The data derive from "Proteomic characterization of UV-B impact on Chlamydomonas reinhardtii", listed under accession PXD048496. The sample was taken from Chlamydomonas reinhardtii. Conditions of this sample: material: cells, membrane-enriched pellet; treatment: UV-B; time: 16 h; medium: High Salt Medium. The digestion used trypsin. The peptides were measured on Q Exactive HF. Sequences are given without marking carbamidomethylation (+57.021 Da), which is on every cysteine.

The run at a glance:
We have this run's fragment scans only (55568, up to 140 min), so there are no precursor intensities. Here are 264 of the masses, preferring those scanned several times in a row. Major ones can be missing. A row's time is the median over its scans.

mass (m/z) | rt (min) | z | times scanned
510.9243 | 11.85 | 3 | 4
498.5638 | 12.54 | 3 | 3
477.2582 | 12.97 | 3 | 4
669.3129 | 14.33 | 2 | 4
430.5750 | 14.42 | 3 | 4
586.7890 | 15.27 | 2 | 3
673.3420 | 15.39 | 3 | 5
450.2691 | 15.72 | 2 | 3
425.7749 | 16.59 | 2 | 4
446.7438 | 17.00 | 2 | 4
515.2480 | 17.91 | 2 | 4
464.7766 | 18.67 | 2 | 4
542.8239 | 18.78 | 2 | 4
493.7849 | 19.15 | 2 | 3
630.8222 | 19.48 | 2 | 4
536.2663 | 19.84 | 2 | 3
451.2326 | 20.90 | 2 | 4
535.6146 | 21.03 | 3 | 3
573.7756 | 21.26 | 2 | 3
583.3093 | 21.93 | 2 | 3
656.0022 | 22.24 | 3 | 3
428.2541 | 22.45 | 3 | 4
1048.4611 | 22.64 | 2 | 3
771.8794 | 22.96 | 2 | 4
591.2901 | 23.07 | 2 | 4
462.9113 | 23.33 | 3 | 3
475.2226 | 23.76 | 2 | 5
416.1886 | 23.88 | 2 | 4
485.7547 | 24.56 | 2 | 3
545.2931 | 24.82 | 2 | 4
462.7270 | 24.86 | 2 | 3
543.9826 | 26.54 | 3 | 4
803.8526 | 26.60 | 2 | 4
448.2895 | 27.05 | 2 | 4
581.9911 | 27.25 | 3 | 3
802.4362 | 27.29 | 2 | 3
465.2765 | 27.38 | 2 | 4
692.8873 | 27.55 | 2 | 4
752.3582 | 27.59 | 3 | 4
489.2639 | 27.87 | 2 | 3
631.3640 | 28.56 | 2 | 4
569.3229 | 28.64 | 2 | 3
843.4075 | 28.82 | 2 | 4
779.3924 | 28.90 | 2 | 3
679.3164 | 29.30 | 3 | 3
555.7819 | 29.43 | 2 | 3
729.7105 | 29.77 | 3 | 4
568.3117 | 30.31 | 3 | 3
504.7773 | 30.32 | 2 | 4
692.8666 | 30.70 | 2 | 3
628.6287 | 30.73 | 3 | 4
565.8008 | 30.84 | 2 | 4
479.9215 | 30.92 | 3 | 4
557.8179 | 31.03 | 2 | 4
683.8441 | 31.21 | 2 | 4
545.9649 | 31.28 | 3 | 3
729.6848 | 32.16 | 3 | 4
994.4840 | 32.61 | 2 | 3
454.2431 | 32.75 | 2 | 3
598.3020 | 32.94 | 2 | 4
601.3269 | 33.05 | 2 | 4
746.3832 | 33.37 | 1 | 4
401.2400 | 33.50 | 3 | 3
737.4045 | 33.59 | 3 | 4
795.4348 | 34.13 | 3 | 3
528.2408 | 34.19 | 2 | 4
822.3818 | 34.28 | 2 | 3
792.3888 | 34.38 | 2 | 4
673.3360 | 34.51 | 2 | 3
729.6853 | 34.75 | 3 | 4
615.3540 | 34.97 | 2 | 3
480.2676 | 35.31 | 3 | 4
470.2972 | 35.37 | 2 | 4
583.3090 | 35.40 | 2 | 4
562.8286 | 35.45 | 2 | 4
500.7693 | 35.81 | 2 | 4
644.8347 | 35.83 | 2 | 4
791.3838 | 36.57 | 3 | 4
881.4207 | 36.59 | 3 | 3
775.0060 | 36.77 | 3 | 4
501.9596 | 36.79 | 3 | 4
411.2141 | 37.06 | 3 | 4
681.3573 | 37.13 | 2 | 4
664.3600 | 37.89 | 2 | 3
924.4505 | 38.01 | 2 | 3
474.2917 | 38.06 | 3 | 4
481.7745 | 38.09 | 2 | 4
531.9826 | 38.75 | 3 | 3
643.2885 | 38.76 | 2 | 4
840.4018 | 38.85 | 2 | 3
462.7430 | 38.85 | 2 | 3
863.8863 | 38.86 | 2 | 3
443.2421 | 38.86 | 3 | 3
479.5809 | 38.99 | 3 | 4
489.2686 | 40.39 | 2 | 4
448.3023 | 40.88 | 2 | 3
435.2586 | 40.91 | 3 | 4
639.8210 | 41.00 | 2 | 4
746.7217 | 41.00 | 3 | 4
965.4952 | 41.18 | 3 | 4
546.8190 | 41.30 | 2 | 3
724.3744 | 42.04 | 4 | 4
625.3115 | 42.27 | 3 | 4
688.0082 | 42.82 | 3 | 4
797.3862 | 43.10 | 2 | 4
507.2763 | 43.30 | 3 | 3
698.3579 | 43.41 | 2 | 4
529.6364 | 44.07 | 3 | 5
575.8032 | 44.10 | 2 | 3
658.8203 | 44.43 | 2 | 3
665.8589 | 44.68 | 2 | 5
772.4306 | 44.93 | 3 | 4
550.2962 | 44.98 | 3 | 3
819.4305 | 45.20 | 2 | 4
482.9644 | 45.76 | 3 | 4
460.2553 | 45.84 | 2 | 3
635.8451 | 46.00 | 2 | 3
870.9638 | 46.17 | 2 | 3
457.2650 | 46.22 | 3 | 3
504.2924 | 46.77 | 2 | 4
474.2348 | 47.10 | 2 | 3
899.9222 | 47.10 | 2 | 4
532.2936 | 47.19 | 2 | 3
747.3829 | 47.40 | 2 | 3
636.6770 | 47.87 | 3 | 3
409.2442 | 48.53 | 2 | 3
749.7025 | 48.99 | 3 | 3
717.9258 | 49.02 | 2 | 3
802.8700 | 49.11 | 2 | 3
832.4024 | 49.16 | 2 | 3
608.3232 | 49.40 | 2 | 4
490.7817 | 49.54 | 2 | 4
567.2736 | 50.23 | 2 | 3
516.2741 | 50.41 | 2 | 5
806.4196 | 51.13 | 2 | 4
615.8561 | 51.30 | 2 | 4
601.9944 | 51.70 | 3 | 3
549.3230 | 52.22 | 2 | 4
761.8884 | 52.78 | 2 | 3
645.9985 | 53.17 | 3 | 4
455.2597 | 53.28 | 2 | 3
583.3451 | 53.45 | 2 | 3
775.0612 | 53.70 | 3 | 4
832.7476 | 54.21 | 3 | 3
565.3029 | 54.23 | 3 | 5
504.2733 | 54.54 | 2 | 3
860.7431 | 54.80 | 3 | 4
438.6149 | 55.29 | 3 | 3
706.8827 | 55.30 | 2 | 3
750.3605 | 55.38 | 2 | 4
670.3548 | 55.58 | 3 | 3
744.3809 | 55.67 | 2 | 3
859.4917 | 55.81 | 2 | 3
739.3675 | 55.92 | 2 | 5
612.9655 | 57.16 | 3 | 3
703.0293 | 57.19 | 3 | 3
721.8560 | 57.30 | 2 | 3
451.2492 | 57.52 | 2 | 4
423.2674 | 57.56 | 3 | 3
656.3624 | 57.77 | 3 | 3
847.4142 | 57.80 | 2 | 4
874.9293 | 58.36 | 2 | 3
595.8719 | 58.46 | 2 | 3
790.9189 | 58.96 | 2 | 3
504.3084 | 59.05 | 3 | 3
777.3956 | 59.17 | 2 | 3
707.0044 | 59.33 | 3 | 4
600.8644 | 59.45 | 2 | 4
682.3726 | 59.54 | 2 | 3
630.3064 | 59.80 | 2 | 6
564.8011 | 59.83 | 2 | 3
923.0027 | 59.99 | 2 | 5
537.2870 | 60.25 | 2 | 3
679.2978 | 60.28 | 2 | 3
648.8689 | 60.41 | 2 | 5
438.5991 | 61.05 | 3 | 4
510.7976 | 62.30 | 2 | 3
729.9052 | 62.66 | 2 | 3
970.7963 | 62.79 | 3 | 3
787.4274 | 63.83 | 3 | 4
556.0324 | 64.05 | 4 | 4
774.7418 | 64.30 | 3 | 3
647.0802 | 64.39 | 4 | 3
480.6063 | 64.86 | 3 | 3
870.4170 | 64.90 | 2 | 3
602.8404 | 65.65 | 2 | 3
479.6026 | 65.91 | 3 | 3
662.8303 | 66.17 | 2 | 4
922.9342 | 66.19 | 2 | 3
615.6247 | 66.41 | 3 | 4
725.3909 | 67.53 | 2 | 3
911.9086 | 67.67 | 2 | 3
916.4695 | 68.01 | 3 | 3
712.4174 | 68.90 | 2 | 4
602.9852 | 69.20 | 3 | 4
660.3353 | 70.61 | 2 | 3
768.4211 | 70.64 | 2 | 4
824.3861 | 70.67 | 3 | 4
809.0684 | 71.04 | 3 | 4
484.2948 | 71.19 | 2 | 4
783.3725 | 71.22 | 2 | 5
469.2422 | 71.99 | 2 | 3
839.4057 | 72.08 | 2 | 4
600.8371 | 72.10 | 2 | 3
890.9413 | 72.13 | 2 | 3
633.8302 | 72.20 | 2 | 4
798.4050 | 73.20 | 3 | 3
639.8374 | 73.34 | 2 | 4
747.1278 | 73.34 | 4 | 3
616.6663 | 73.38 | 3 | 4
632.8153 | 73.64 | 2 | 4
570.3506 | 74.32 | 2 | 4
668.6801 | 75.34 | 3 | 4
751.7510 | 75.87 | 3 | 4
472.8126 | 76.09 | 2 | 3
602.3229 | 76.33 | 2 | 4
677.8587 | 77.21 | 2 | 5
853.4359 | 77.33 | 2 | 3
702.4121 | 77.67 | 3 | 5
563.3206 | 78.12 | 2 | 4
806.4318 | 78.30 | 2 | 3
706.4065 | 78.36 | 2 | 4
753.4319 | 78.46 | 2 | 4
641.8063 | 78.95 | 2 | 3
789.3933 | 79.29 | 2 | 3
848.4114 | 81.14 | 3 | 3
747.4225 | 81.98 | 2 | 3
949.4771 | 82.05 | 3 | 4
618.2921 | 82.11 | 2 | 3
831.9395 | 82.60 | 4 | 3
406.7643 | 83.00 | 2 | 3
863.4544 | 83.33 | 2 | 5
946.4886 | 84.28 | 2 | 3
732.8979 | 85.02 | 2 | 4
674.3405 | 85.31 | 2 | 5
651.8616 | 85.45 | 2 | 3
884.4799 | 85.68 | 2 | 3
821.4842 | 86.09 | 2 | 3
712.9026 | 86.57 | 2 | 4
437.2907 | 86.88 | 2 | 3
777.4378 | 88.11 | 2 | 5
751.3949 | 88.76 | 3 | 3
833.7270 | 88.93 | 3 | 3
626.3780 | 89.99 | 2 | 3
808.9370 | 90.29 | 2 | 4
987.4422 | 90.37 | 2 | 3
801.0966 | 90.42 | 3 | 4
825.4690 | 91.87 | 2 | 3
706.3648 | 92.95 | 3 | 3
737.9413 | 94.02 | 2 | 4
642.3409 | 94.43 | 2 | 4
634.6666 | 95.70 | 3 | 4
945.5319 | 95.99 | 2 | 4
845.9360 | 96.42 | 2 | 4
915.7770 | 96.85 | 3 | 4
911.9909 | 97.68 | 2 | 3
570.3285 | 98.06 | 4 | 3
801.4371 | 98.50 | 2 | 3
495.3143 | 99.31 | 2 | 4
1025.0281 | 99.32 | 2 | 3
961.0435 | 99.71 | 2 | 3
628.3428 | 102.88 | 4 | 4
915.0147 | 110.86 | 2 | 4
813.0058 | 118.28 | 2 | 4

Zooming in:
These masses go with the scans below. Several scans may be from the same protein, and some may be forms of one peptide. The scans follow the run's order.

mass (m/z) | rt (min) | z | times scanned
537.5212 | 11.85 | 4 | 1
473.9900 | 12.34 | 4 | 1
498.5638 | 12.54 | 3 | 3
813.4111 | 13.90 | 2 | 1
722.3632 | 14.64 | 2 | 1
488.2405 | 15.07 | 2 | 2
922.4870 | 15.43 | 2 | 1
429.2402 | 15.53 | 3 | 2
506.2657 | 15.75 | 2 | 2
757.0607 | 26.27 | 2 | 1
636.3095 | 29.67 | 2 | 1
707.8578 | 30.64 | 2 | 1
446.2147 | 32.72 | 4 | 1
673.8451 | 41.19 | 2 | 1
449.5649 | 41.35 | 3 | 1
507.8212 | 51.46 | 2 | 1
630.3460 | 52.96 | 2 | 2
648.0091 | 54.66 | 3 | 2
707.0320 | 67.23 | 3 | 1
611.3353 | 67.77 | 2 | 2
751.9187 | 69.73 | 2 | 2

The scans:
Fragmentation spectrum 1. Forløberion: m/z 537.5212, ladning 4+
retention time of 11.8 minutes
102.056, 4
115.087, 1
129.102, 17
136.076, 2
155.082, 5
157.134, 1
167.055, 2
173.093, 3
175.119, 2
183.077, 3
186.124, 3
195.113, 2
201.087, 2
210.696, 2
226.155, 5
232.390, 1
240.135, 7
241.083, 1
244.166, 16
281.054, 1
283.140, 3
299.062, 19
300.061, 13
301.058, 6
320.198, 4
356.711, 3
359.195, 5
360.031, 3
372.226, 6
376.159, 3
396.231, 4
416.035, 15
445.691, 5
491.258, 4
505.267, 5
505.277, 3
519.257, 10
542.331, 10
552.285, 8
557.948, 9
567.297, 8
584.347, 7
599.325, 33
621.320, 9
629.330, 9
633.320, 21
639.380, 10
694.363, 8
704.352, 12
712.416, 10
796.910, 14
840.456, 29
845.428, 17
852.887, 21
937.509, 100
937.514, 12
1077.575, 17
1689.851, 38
Candidate: EAEKPPEEDGKPGSGPGLGAPK
Confidence: strong, 90%
From: Eukaryotic translation initiation factor 3 subunit G (CHLRE_06g269450v5, A0A2K3DN75)
Annotated peaks:
244.166 y2 +PK
372.226 y4 +GA
542.331 y6 +GL
639.380 y7 +P
320.198 y7 2+
840.456 y10 +GSG
937.509 y11 +P
796.910 y17 2+
1689.851 y18 +P
845.428 y18 2+
201.087 b2 +EA
129.102 y1-H2O
226.155 y2-H2O
183.077 b2-H2O
102.056 a1
173.093 a2
155.082 internal PG
186.124 internal GK
195.113 internal PP

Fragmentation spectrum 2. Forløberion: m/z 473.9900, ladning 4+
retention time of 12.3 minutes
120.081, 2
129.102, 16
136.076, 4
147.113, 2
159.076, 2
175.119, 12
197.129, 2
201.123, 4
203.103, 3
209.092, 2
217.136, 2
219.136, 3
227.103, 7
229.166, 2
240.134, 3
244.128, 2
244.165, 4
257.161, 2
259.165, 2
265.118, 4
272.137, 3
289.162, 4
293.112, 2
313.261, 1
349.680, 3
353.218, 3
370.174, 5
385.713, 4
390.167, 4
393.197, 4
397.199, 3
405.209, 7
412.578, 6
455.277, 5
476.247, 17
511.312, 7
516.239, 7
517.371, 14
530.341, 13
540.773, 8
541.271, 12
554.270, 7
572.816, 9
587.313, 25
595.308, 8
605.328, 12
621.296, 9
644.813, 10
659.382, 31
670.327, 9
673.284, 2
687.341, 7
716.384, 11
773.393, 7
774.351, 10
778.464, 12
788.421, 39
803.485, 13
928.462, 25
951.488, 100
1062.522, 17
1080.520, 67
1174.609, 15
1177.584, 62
Candidate: SLKDGSQPEYEEKLNR
Confidence: very strong, 99%
From: Proton pump-interactor 1 (CHLRE_03g194350v5, A0A2K3DYI3)
Annotated peaks:
175.119 y1 +R
289.162 y2 +N
530.341 y4 +KL
659.382 y5 +E
788.421 y6 +E
951.488 y7 +Y
476.247 y7 2+
540.773 y8 2+ +E
1177.584 y9 +P
393.197 y9 3+
201.123 b2 +SL
272.137 y2-NH3
257.161 y4-NH3 2+
385.713 y6-H2O 2+
1062.522 y8-H2O
644.813 y10-NH3 2+
774.351 y13-NH3 2+
349.680 b7-H2O 2+
209.092 internal PE-H2O
227.103 internal PE
244.128 internal KD
265.118 internal EY-CO
293.112 internal EY
370.174 internal GSQP
390.167 internal PEY
136.076 Imm-Y

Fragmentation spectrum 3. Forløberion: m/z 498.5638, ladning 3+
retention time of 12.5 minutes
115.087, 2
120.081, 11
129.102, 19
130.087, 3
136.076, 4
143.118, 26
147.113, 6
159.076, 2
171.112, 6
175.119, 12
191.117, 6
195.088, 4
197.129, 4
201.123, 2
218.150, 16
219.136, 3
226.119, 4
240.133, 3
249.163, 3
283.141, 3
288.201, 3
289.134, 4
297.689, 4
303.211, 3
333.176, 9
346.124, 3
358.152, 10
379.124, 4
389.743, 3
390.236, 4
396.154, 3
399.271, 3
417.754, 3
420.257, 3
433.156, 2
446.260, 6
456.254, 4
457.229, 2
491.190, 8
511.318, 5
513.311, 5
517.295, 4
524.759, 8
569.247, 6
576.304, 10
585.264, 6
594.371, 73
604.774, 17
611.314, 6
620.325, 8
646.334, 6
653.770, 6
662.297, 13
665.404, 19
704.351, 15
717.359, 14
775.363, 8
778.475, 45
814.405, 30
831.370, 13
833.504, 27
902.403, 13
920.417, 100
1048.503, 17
Candidate: GLDCKSEEELDAK
Confidence: very strong, 99%
From: Proton pump-interactor 1 (CHLRE_03g194350v5, A0A2K3DYI3)
Annotated peaks:
147.113 y1 +K
218.150 y2 +A
333.176 y3 +D
446.260 y4 +L
704.351 y6 +EE
920.417 y8 +SE
1048.503 y9 +K
524.759 y9 2+
604.774 y10 2+ +C
662.297 y11 2+ +D
171.112 b2 +GL
129.102 y1-H2O
130.087 y1-NH3
201.123 y2-NH3
902.403 y8-H2O
653.770 y11-NH3 2+
143.118 a2
346.124 internal SEE
491.190 internal DCKS

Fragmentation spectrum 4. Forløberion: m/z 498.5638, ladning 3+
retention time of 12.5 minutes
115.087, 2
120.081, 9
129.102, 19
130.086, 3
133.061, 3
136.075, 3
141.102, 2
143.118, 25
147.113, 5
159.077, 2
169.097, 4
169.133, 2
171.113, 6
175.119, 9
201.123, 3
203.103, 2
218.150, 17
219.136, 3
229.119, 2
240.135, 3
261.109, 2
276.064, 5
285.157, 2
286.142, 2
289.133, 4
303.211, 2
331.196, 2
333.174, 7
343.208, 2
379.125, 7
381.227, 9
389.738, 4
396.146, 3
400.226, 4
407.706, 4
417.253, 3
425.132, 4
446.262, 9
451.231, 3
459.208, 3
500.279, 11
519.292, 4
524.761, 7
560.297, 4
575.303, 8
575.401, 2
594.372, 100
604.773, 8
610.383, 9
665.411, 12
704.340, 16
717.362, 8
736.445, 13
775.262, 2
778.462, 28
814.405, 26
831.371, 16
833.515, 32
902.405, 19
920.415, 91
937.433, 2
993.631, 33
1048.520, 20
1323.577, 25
Same precursor as scan 3 and at about the same time. Shared peaks include that scan's y2, y3, y4, y6, y8, y9, y9 2+ and y10 2+.
Candidate: GLDCKSEEELDAK
Confidence: very strong, 99%
From: Proton pump-interactor 1 (CHLRE_03g194350v5, A0A2K3DYI3)
Annotated peaks:
147.113 y1 +K
218.150 y2 +A
333.174 y3 +D
446.262 y4 +L
575.303 y5 +E
704.340 y6 +E
920.415 y8 +SE
1048.520 y9 +K
524.761 y9 2+
604.773 y10 2+ +C
1323.577 y11 +D
171.113 b2 +GL
286.142 b3 +D
129.102 y1-H2O
130.086 y1-NH3
201.123 y2-NH3
902.405 y8-H2O
143.118 a2

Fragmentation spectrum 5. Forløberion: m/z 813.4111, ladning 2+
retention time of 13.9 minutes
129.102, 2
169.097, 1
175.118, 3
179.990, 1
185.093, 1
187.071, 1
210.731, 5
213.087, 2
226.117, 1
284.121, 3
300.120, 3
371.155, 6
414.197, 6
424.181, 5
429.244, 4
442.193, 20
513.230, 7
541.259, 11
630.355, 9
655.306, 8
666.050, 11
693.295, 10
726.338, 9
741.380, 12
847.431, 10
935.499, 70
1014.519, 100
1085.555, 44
Candidate: SPDAAVAPATDGAAAAAAK
Confidence: strong, 90%
From: RNA-binding S4 domain-containing protein (CHLRE_02g095121v5, A0A2K3E1S1)
Annotated peaks:
630.355 y8
1014.519 y12
1085.555 y13 +A
185.093 b2 +SP
300.120 b3 +D
371.155 b4 +A
442.193 b5 +A
541.259 b6 +V
129.102 y1-H2O
424.181 b5-H2O
414.197 a5
169.097 internal AP
187.071 internal DA
213.087 internal PD
284.121 internal PDA
513.230 internal PATDGA

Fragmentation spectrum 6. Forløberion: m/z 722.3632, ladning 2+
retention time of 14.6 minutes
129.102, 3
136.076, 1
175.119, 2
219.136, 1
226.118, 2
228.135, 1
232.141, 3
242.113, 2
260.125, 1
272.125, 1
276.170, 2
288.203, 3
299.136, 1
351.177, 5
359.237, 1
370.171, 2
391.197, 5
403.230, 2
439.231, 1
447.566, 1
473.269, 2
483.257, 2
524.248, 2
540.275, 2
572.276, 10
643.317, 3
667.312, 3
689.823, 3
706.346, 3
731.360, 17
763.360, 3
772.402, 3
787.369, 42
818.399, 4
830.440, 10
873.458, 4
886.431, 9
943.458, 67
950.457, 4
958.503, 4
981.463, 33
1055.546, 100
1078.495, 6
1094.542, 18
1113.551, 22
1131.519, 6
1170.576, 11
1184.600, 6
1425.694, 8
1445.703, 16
Candidate: TSAAGLGVGSAPGADGR
Confidence: very strong, 99%
From: Uncharacterized protein (CHLRE_03g190281v5, A0A2K3DYD4)
Annotated peaks:
175.119 y1 +R
232.141 y2 +G
572.276 y6
643.317 y7 +A
787.369 y9 +GS
886.431 y10 +V
943.458 y11 +G
1113.551 y13 +GL
1184.600 y14 +A
260.125 b3 +TSA
242.113 b3-H2O
370.171 b5-H2O
483.257 b6-H2O
540.275 b7-H2O
226.118 internal APG
228.135 internal GLG

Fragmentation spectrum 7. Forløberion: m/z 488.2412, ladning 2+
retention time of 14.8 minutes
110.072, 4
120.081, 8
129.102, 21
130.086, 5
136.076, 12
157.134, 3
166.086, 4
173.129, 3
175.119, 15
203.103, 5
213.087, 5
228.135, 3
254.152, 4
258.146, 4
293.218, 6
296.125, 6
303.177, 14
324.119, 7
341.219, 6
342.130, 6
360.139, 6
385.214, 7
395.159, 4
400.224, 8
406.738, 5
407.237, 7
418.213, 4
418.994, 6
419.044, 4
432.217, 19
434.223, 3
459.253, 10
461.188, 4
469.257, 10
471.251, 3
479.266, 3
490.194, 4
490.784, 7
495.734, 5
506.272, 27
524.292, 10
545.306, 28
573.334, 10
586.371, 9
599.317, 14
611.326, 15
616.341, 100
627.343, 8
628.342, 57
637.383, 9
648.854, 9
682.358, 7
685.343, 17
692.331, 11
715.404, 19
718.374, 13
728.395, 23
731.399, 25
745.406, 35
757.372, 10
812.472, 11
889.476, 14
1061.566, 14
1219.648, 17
Candidate: (ac)-STEALEQR
Confidence: very strong, 99%
From: Proton pump-interactor 1 (CHLRE_03g194350v5, A0A2K3DYI3)
Annotated peaks:
175.119 y1 +R
303.177 y2 +Q
432.217 y3 +E
545.306 y4 +L
616.341 y5 +A
360.139 b3 +(ac)-STE
599.317 y5-NH3
213.087 b2-H2O
342.130 b3-H2O
203.103 a2

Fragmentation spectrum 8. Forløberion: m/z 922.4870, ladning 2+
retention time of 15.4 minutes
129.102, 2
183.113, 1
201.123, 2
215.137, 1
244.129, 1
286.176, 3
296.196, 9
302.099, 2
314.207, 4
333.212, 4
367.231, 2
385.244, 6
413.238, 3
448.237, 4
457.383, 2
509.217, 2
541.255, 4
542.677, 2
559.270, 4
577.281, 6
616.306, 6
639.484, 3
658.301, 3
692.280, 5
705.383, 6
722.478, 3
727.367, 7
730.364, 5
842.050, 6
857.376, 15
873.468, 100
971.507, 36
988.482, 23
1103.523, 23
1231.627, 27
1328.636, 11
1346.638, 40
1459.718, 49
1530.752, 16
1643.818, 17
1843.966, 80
Candidate: VTLALDKDDPAKEDSVK
Confidence: very strong, 99%
From: Uncharacterized protein (CHLRE_05g243800v5, A8I5A0)
Annotated peaks:
333.212 y3 +SVK
448.237 y4 +D
577.281 y5 +E
705.383 y6 +K
873.468 y8 +PA
988.482 y9 +D
1103.523 y10 +D
1231.627 y11 +K
616.306 y11 2+
1346.638 y12 +D
1459.718 y13 +L
730.364 y13 2+
1530.752 y14 +A
1643.818 y15 +L
201.123 b2 +VT
314.207 b3 +L
385.244 b4 +A
971.507 b9
129.102 y1-H2O
559.270 y5-H2O
1328.636 y12-H2O
183.113 b2-H2O
296.196 b3-H2O
367.231 b4-H2O
1843.966 precursor
215.137 internal TL
244.129 internal DK
286.176 internal TLA
413.238 internal LALD

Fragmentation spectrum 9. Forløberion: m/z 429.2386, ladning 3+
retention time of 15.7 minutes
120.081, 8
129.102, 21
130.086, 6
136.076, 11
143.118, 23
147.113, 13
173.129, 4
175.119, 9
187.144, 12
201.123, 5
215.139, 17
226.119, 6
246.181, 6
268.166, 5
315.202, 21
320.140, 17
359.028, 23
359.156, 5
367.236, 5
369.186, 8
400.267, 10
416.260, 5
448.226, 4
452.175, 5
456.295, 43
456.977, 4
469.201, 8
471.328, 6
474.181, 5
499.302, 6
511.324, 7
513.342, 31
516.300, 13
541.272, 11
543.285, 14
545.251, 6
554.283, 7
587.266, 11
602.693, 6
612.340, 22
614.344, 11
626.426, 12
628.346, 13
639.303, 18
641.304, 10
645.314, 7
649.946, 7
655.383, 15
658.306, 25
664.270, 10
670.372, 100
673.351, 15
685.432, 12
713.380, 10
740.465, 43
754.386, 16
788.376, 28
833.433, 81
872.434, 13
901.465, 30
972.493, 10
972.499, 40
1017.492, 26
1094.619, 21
Against scan 8, this peptide measures about 558.27 Da lighter. Shared peaks include that scan's b2. Moved by the same mass: scan 8's y6 to 147.113 (y1 here), y8 to 315.202 (y3 here), y10 to 545.251 (y5 here), y11 to 673.351 (y6 here), y12 to 788.376 (y7 here).
Candidate: VTLALDKDDPAK
Confidence: very strong, 99%
From: Uncharacterized protein (CHLRE_05g243800v5, A8I5A0)
Annotated peaks:
147.113 y1 +K
315.202 y3 +PA
545.251 y5 +DD
673.351 y6 +K
788.376 y7 +D
901.465 y8 +L
972.499 y9 +A
543.285 y10 2+ +L
201.123 b2 +VT
129.102 y1-H2O
130.086 y1-NH3
367.236 b4-H2O
173.129 a2

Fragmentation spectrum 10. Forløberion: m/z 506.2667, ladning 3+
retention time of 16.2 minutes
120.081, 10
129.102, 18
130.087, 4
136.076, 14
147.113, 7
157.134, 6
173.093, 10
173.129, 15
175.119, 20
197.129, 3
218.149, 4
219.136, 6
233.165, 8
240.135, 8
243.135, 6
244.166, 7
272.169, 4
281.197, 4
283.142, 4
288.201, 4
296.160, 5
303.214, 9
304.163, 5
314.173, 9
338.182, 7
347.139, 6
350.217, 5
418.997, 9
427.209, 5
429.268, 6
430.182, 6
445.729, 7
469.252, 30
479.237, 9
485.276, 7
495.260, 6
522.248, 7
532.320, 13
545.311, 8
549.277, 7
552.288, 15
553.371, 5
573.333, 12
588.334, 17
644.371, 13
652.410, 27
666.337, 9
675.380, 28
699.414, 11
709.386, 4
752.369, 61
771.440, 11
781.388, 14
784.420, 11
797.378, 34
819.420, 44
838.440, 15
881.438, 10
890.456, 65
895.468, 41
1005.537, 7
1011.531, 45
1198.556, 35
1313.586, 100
Candidate: AELEALAGTEEGKAK
Confidence: strong, 90%
From: Ribosomal RNA-processing protein 14/surfeit locus protein 6 C-terminal domain-containing protein (CHLRE_02g082300v5, A0A2K3E0K0)
Annotated peaks:
147.113 y1 +K
218.149 y2 +A
819.420 y8
890.456 y9 +A
445.729 y9 2+
314.173 b3 +AEL
129.102 y1-H2O
130.087 y1-NH3
296.160 b3-H2O
838.440 b9-H2O
173.093 a2

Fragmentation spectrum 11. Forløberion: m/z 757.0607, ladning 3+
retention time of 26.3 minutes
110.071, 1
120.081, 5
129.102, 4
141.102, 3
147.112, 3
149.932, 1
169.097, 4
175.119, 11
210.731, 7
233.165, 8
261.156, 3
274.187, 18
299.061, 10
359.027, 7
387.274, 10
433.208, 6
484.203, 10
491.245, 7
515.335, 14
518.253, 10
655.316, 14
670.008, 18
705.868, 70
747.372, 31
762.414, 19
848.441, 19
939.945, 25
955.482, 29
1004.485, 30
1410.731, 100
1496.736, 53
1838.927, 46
Candidate: FIPAGEELPAESRPVAAQEAGK at M+2
Confidence: strong, 90%
From: Peptide-methionine (R)-S-oxide reductase (CHLRE_03g195850v5, A0A2K3DYQ7)
Annotated peaks:
147.112 y1 +K
1410.731 y14
705.868 y14 2+
762.414 y15 2+ +L
1838.927 y18 +GEE
955.482 y19 2+ +A
261.156 b2 +FI
129.102 y1-H2O
233.165 a2
141.102 internal PA-CO
169.097 internal PA
484.203 internal PAGEE
120.081 Imm-F

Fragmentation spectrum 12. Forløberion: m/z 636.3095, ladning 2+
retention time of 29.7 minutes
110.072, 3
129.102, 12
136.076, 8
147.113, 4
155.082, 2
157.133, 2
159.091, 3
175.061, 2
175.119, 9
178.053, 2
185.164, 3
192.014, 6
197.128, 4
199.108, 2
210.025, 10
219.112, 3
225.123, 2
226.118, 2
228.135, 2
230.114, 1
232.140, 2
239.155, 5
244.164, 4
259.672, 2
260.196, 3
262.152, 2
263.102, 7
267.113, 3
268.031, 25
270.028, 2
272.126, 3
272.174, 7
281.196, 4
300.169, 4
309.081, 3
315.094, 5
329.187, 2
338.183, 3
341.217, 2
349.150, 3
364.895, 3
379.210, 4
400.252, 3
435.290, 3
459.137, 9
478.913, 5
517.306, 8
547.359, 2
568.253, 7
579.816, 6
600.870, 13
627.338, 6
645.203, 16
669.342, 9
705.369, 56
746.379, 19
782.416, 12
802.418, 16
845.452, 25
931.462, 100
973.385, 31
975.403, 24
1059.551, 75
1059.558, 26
Candidate: (pyro)-QLNNNPGTAFGR
Confidence: strong, 90%
From: RRM domain-containing protein (CHLRE_02g104650v5, A0A2K3E2H4)
Annotated peaks:
175.119 y1 +R
232.140 y2 +G
379.210 y3 +F
705.369 y7
225.123 b2 +(pyro)-QL
197.128 a2

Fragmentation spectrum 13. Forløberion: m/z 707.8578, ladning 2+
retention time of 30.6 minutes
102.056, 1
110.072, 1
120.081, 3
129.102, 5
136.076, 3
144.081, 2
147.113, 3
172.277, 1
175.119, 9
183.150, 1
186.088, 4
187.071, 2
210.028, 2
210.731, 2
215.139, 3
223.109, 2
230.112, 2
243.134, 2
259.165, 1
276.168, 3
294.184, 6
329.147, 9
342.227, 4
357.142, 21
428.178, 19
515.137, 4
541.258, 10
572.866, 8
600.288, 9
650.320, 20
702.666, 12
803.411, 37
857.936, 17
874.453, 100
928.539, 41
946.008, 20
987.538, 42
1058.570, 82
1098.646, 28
Candidate: (fo)-NDVALATAYHGVR
Confidence: very weak, 35%
From: Uncharacterized protein (CHLRE_03g190281v5, A0A2K3DYD4), if the peptide is right
Annotated peaks:
175.119 y1 +R
803.411 y7
874.453 y8 +A
987.538 y9 +L
1058.570 y10 +A
357.142 b3 +(fo)-NDV
428.178 b4 +A
541.258 b5 +L
329.147 a3
110.072 Imm-H
136.076 Imm-Y

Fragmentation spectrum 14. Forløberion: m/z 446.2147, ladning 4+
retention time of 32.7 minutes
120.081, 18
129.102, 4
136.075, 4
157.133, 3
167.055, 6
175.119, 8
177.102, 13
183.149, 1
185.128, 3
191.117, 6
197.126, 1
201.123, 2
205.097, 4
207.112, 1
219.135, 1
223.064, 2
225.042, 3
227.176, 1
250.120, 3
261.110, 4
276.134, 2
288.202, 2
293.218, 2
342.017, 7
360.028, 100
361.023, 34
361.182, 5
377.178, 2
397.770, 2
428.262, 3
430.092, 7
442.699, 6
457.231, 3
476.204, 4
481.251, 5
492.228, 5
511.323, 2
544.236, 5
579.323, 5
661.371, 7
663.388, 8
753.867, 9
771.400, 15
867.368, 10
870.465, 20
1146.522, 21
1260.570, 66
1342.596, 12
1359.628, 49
Candidate: GFAFVNYVHRDDADR
Confidence: very strong, 99%
From: Eukaryotic translation initiation factor 3 subunit G (CHLRE_06g269450v5, A0A2K3DN75)
Annotated peaks:
175.119 y1 +R
361.182 y3 +AD
476.204 y4 +D
442.699 y7 2+ +HRD
492.228 y8 2+ +V
1146.522 y9 +Y
1260.570 y10 +N
1359.628 y11 +V
753.867 y12 2+ +F
205.097 b2 +GF
276.134 b3 +A
867.368 y7-NH3
1342.596 y11-NH3
177.102 a2
377.178 internal VNY
120.081 Imm-F
136.075 Imm-Y

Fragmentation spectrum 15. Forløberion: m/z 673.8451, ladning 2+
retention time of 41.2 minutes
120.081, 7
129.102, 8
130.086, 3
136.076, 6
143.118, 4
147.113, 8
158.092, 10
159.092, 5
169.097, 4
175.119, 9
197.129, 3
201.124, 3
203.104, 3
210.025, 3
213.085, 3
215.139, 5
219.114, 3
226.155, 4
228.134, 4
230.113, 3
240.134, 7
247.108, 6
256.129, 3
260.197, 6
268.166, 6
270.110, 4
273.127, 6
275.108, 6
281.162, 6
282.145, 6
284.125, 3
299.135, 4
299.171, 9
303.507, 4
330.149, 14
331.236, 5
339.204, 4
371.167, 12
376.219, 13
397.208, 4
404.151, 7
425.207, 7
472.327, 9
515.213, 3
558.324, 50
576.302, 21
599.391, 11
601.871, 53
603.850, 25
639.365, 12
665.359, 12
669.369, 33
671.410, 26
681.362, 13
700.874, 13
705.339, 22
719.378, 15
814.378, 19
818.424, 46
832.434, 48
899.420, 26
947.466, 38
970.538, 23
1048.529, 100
Candidate: NALTELEAETQK
Confidence: very strong, 99%
From: Proton pump-interactor 1 (CHLRE_03g194350v5, A0A2K3DYI3)
Annotated peaks:
147.113 y1 +K
376.219 y3 +TQ
576.302 y5 +AE
705.339 y6 +E
818.424 y7 +L
947.466 y8 +E
1048.529 y9 +T
299.171 b3 +NAL
129.102 y1-H2O
130.086 y1-NH3
281.162 b3-H2O
282.145 b3-NH3
158.092 a2

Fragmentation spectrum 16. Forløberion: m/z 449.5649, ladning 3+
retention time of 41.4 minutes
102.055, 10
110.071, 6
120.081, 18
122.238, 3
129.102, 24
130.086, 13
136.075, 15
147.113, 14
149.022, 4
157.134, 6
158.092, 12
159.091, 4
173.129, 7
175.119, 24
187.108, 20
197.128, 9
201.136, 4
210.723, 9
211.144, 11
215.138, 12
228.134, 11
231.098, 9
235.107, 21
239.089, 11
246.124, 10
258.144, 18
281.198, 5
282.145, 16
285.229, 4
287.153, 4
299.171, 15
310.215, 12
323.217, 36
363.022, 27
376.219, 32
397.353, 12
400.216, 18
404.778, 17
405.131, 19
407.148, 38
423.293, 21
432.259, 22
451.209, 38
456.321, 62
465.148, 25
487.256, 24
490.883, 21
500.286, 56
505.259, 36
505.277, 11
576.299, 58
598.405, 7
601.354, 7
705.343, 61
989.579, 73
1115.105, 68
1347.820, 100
Same neutral mass as scan 15, at another charge and at about the same time. Recurring here: that scan's b3, y1, y3, y5 and y6.
Candidate: NALTELEAETQK
Confidence: very strong, 99%
From: Proton pump-interactor 1 (CHLRE_03g194350v5, A0A2K3DYI3)
Annotated peaks:
147.113 y1 +K
376.219 y3 +TQ
505.259 y4 +E
576.299 y5 +A
705.343 y6 +E
299.171 b3 +NAL
400.216 b4 +T
129.102 y1-H2O
130.086 y1-NH3
258.144 y2-NH3
487.256 y4-H2O
282.145 b3-NH3
158.092 a2
102.055 Imm-E

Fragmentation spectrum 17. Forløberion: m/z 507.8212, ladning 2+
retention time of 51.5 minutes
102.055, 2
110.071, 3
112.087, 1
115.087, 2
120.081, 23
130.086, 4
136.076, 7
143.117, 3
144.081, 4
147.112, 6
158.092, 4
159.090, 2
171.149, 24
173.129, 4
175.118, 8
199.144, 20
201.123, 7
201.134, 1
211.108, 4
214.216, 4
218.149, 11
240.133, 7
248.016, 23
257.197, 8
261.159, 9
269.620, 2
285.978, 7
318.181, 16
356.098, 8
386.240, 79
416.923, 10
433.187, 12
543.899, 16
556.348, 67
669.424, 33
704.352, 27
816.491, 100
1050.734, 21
Candidate: VVFLGLPAAK
Confidence: very strong, 99%
From: Glucosidase II subunit alpha (CHLRE_03g190500v5, A0A2K3DYA8)
Annotated peaks:
147.112 y1 +K
218.149 y2 +A
386.240 y4 +PA
556.348 y6 +GL
669.424 y7 +L
816.491 y8 +F
199.144 b2 +VV
130.086 y1-NH3
201.123 y2-NH3
171.149 a2
240.133 internal PAA
261.159 internal FL
318.181 internal FLG
120.081 Imm-F

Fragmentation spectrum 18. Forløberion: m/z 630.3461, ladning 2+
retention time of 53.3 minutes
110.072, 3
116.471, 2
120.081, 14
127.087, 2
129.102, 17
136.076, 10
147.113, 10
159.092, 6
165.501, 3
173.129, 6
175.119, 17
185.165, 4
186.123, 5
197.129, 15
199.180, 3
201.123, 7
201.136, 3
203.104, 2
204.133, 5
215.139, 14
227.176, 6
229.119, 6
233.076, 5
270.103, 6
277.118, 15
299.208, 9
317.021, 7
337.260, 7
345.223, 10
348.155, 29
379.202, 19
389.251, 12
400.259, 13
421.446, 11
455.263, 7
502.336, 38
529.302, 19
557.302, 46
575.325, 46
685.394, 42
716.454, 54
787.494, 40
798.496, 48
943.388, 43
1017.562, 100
Candidate: ELDDATLLLTR
Confidence: very strong, 99%
From: Uncharacterized protein (CHLRE_05g243800v5, A8I5A0)
Annotated peaks:
175.119 y1 +R
389.251 y3 +LT
502.336 y4 +L
716.454 y6 +TL
787.494 y7 +A
1017.562 y9 +DD
299.208 y5-H2O 2+
557.302 y10-NH3 2+
215.139 a2
199.180 internal LL-CO
201.123 internal LD-CO
227.176 internal LL
229.119 internal LD

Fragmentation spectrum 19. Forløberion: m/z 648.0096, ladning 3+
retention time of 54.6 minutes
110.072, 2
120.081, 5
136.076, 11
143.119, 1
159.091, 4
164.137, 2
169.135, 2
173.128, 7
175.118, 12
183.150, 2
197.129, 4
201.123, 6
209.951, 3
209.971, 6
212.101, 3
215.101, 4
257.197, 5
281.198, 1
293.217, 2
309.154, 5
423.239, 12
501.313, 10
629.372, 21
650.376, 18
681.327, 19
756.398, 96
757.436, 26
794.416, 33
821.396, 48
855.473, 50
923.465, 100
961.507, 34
Candidate: SGPRPADLEYVQQALAAR
Confidence: strong, 90%
From: Lariat debranching enzyme C-terminal domain-containing protein (CHLRE_02g146950v5, A0A2K3E3P4)
Annotated peaks:
175.118 y1 +R
501.313 y5
629.372 y6 +Q
757.436 y7 +Q
681.327 b7
794.416 b8 +L
923.465 b9 +E
136.076 Imm-Y

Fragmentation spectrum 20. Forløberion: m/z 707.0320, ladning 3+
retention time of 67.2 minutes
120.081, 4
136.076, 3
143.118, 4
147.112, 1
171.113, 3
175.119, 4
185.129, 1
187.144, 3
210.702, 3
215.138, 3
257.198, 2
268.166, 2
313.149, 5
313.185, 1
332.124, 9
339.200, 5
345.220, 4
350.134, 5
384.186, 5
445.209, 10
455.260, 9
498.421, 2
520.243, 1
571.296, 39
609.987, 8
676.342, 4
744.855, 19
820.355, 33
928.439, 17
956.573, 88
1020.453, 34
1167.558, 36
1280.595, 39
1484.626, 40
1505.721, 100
Candidate: VAGTTALPQLFSLGYHQCR
Confidence: strong, 90%
From: Glucosidase II subunit alpha (CHLRE_03g190500v5, A0A2K3DYA8)
Annotated peaks:
175.119 y1 +R
820.355 y6
1020.453 y8 +SL
1167.558 y9 +F
1280.595 y10 +L
1505.721 y12 +PQ
171.113 b2 +VA
744.855 y12-NH3 2+
143.118 a2
185.129 internal AL
339.200 internal LPQ
120.081 Imm-F
136.076 Imm-Y

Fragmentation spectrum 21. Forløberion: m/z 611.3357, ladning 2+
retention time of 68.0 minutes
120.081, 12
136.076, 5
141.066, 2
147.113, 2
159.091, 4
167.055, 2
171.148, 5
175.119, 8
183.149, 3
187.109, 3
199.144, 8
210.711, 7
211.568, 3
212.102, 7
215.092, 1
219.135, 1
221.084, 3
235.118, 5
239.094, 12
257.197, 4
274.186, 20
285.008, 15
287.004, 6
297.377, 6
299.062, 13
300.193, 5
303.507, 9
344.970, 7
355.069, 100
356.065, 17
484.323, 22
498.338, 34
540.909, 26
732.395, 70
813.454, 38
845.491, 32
Candidate: ASAFIVFPDVR
Confidence: very weak, 25%
Lower-ranked matches: FLDLSRLNDK at M+1, very weak, 20%
From: D-lactate dehydrogenase (cytochrome) (CHLRE_06g288700v5, A8J2E9), if the peptide is right
Annotated peaks, assuming the first:
175.119 y1 +R
274.186 y2 +V
732.395 y6
845.491 y7 +I
141.066 b2-H2O
212.102 b3-H2O
120.081 Imm-F

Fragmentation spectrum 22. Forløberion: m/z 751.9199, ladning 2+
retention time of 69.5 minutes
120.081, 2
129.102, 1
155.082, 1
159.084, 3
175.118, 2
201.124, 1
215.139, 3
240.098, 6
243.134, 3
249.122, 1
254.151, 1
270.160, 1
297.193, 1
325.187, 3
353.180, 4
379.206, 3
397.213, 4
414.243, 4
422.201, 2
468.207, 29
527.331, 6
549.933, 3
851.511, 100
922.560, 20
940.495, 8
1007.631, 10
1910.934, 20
Candidate: (pyro)-QQLDLAPAGVLPAAR
Confidence: very strong, 99%
From: Uncharacterized protein (CHLRE_03g190281v5, A0A2K3DYD4)
Annotated peaks:
175.118 y1 +R
414.243 y4 +PAA
527.331 y5 +L
851.511 y9
922.560 y10 +A
240.098 b2 +(pyro)-QQ
353.180 b3 +L
468.207 b4 +D
397.213 y4-NH3
325.187 a3

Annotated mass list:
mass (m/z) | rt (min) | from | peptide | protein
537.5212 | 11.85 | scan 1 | EAEKPPEEDGKPGSGPGLGAPK | Eukaryotic translation initiation factor 3 subunit G (A0A2K3DN75)
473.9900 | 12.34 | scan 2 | SLKDGSQPEYEEKLNR | Proton pump-interactor 1 (A0A2K3DYI3)
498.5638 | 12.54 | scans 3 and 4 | GLDCKSEEELDAK | Proton pump-interactor 1 (A0A2K3DYI3)
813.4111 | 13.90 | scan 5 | SPDAAVAPATDGAAAAAAK | RNA-binding S4 domain-containing protein (A0A2K3E1S1)
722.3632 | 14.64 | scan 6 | TSAAGLGVGSAPGADGR | Uncharacterized protein (A0A2K3DYD4)
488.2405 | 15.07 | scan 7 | (ac)-STEALEQR | Proton pump-interactor 1 (A0A2K3DYI3)
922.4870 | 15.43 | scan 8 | VTLALDKDDPAKEDSVK | Uncharacterized protein (A8I5A0)
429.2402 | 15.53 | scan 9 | VTLALDKDDPAK | Uncharacterized protein (A8I5A0)
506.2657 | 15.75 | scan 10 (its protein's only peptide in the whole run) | AELEALAGTEEGKAK | Ribosomal RNA-processing protein 14/surfeit locus protein 6 C-terminal domain-containing protein (A0A2K3E0K0) (rests on one peptide)
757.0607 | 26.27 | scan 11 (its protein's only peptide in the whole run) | FIPAGEELPAESRPVAAQEAGK at M+2 | Peptide-methionine (R)-S-oxide reductase (A0A2K3DYQ7) (rests on one peptide)
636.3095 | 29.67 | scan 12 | (pyro)-QLNNNPGTAFGR | RRM domain-containing protein (A0A2K3E2H4)
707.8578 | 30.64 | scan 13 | (fo)-NDVALATAYHGVR (only a guess) | Uncharacterized protein (A0A2K3DYD4), if the peptide is right
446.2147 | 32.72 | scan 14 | GFAFVNYVHRDDADR | Eukaryotic translation initiation factor 3 subunit G (A0A2K3DN75)
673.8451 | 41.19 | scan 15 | NALTELEAETQK | Proton pump-interactor 1 (A0A2K3DYI3)
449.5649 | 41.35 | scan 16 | NALTELEAETQK | Proton pump-interactor 1 (A0A2K3DYI3)
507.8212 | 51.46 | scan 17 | VVFLGLPAAK | Glucosidase II subunit alpha (A0A2K3DYA8)
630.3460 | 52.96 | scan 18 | ELDDATLLLTR | Uncharacterized protein (A8I5A0)
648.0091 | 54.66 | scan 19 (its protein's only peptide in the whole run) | SGPRPADLEYVQQALAAR | Lariat debranching enzyme C-terminal domain-containing protein (A0A2K3E3P4) (rests on one peptide)
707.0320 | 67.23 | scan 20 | VAGTTALPQLFSLGYHQCR | Glucosidase II subunit alpha (A0A2K3DYA8)
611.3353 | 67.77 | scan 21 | ASAFIVFPDVR (only a guess) | D-lactate dehydrogenase (cytochrome) (A8J2E9), if the peptide is right
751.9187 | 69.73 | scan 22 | (pyro)-QQLDLAPAGVLPAAR | Uncharacterized protein (A0A2K3DYD4)

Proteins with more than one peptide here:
- Scans 1 and 14: 2 peptides of Eukaryotic translation initiation factor 3 subunit G (CHLRE_06g269450v5, A0A2K3DN75). These scans cover residues 153-174 and 243-257 of its 283 residues.
- Scans 2, 3, 4, 7, 15 and 16: 4 peptides of Proton pump-interactor 1 (CHLRE_03g194350v5, A0A2K3DYI3). These scans cover residues 2-9, 120-135, 159-171 and 214-225 of its 652 residues.
- Scans 6 and 22: 2 peptides of Uncharacterized protein (CHLRE_03g190281v5, A0A2K3DYD4). These scans cover residues 62-78 and 167-181 of its 194 residues. Scan 13 may belong here too.
- Scans 8, 9 and 18: 3 peptides of Uncharacterized protein (CHLRE_05g243800v5, A8I5A0). These scans cover residues 91-107 and 166-176 of its 178 residues.
- Scans 17 and 20: 2 peptides of Glucosidase II subunit alpha (CHLRE_03g190500v5, A0A2K3DYA8). These scans cover residues 323-341 and 841-850 of its 907 residues.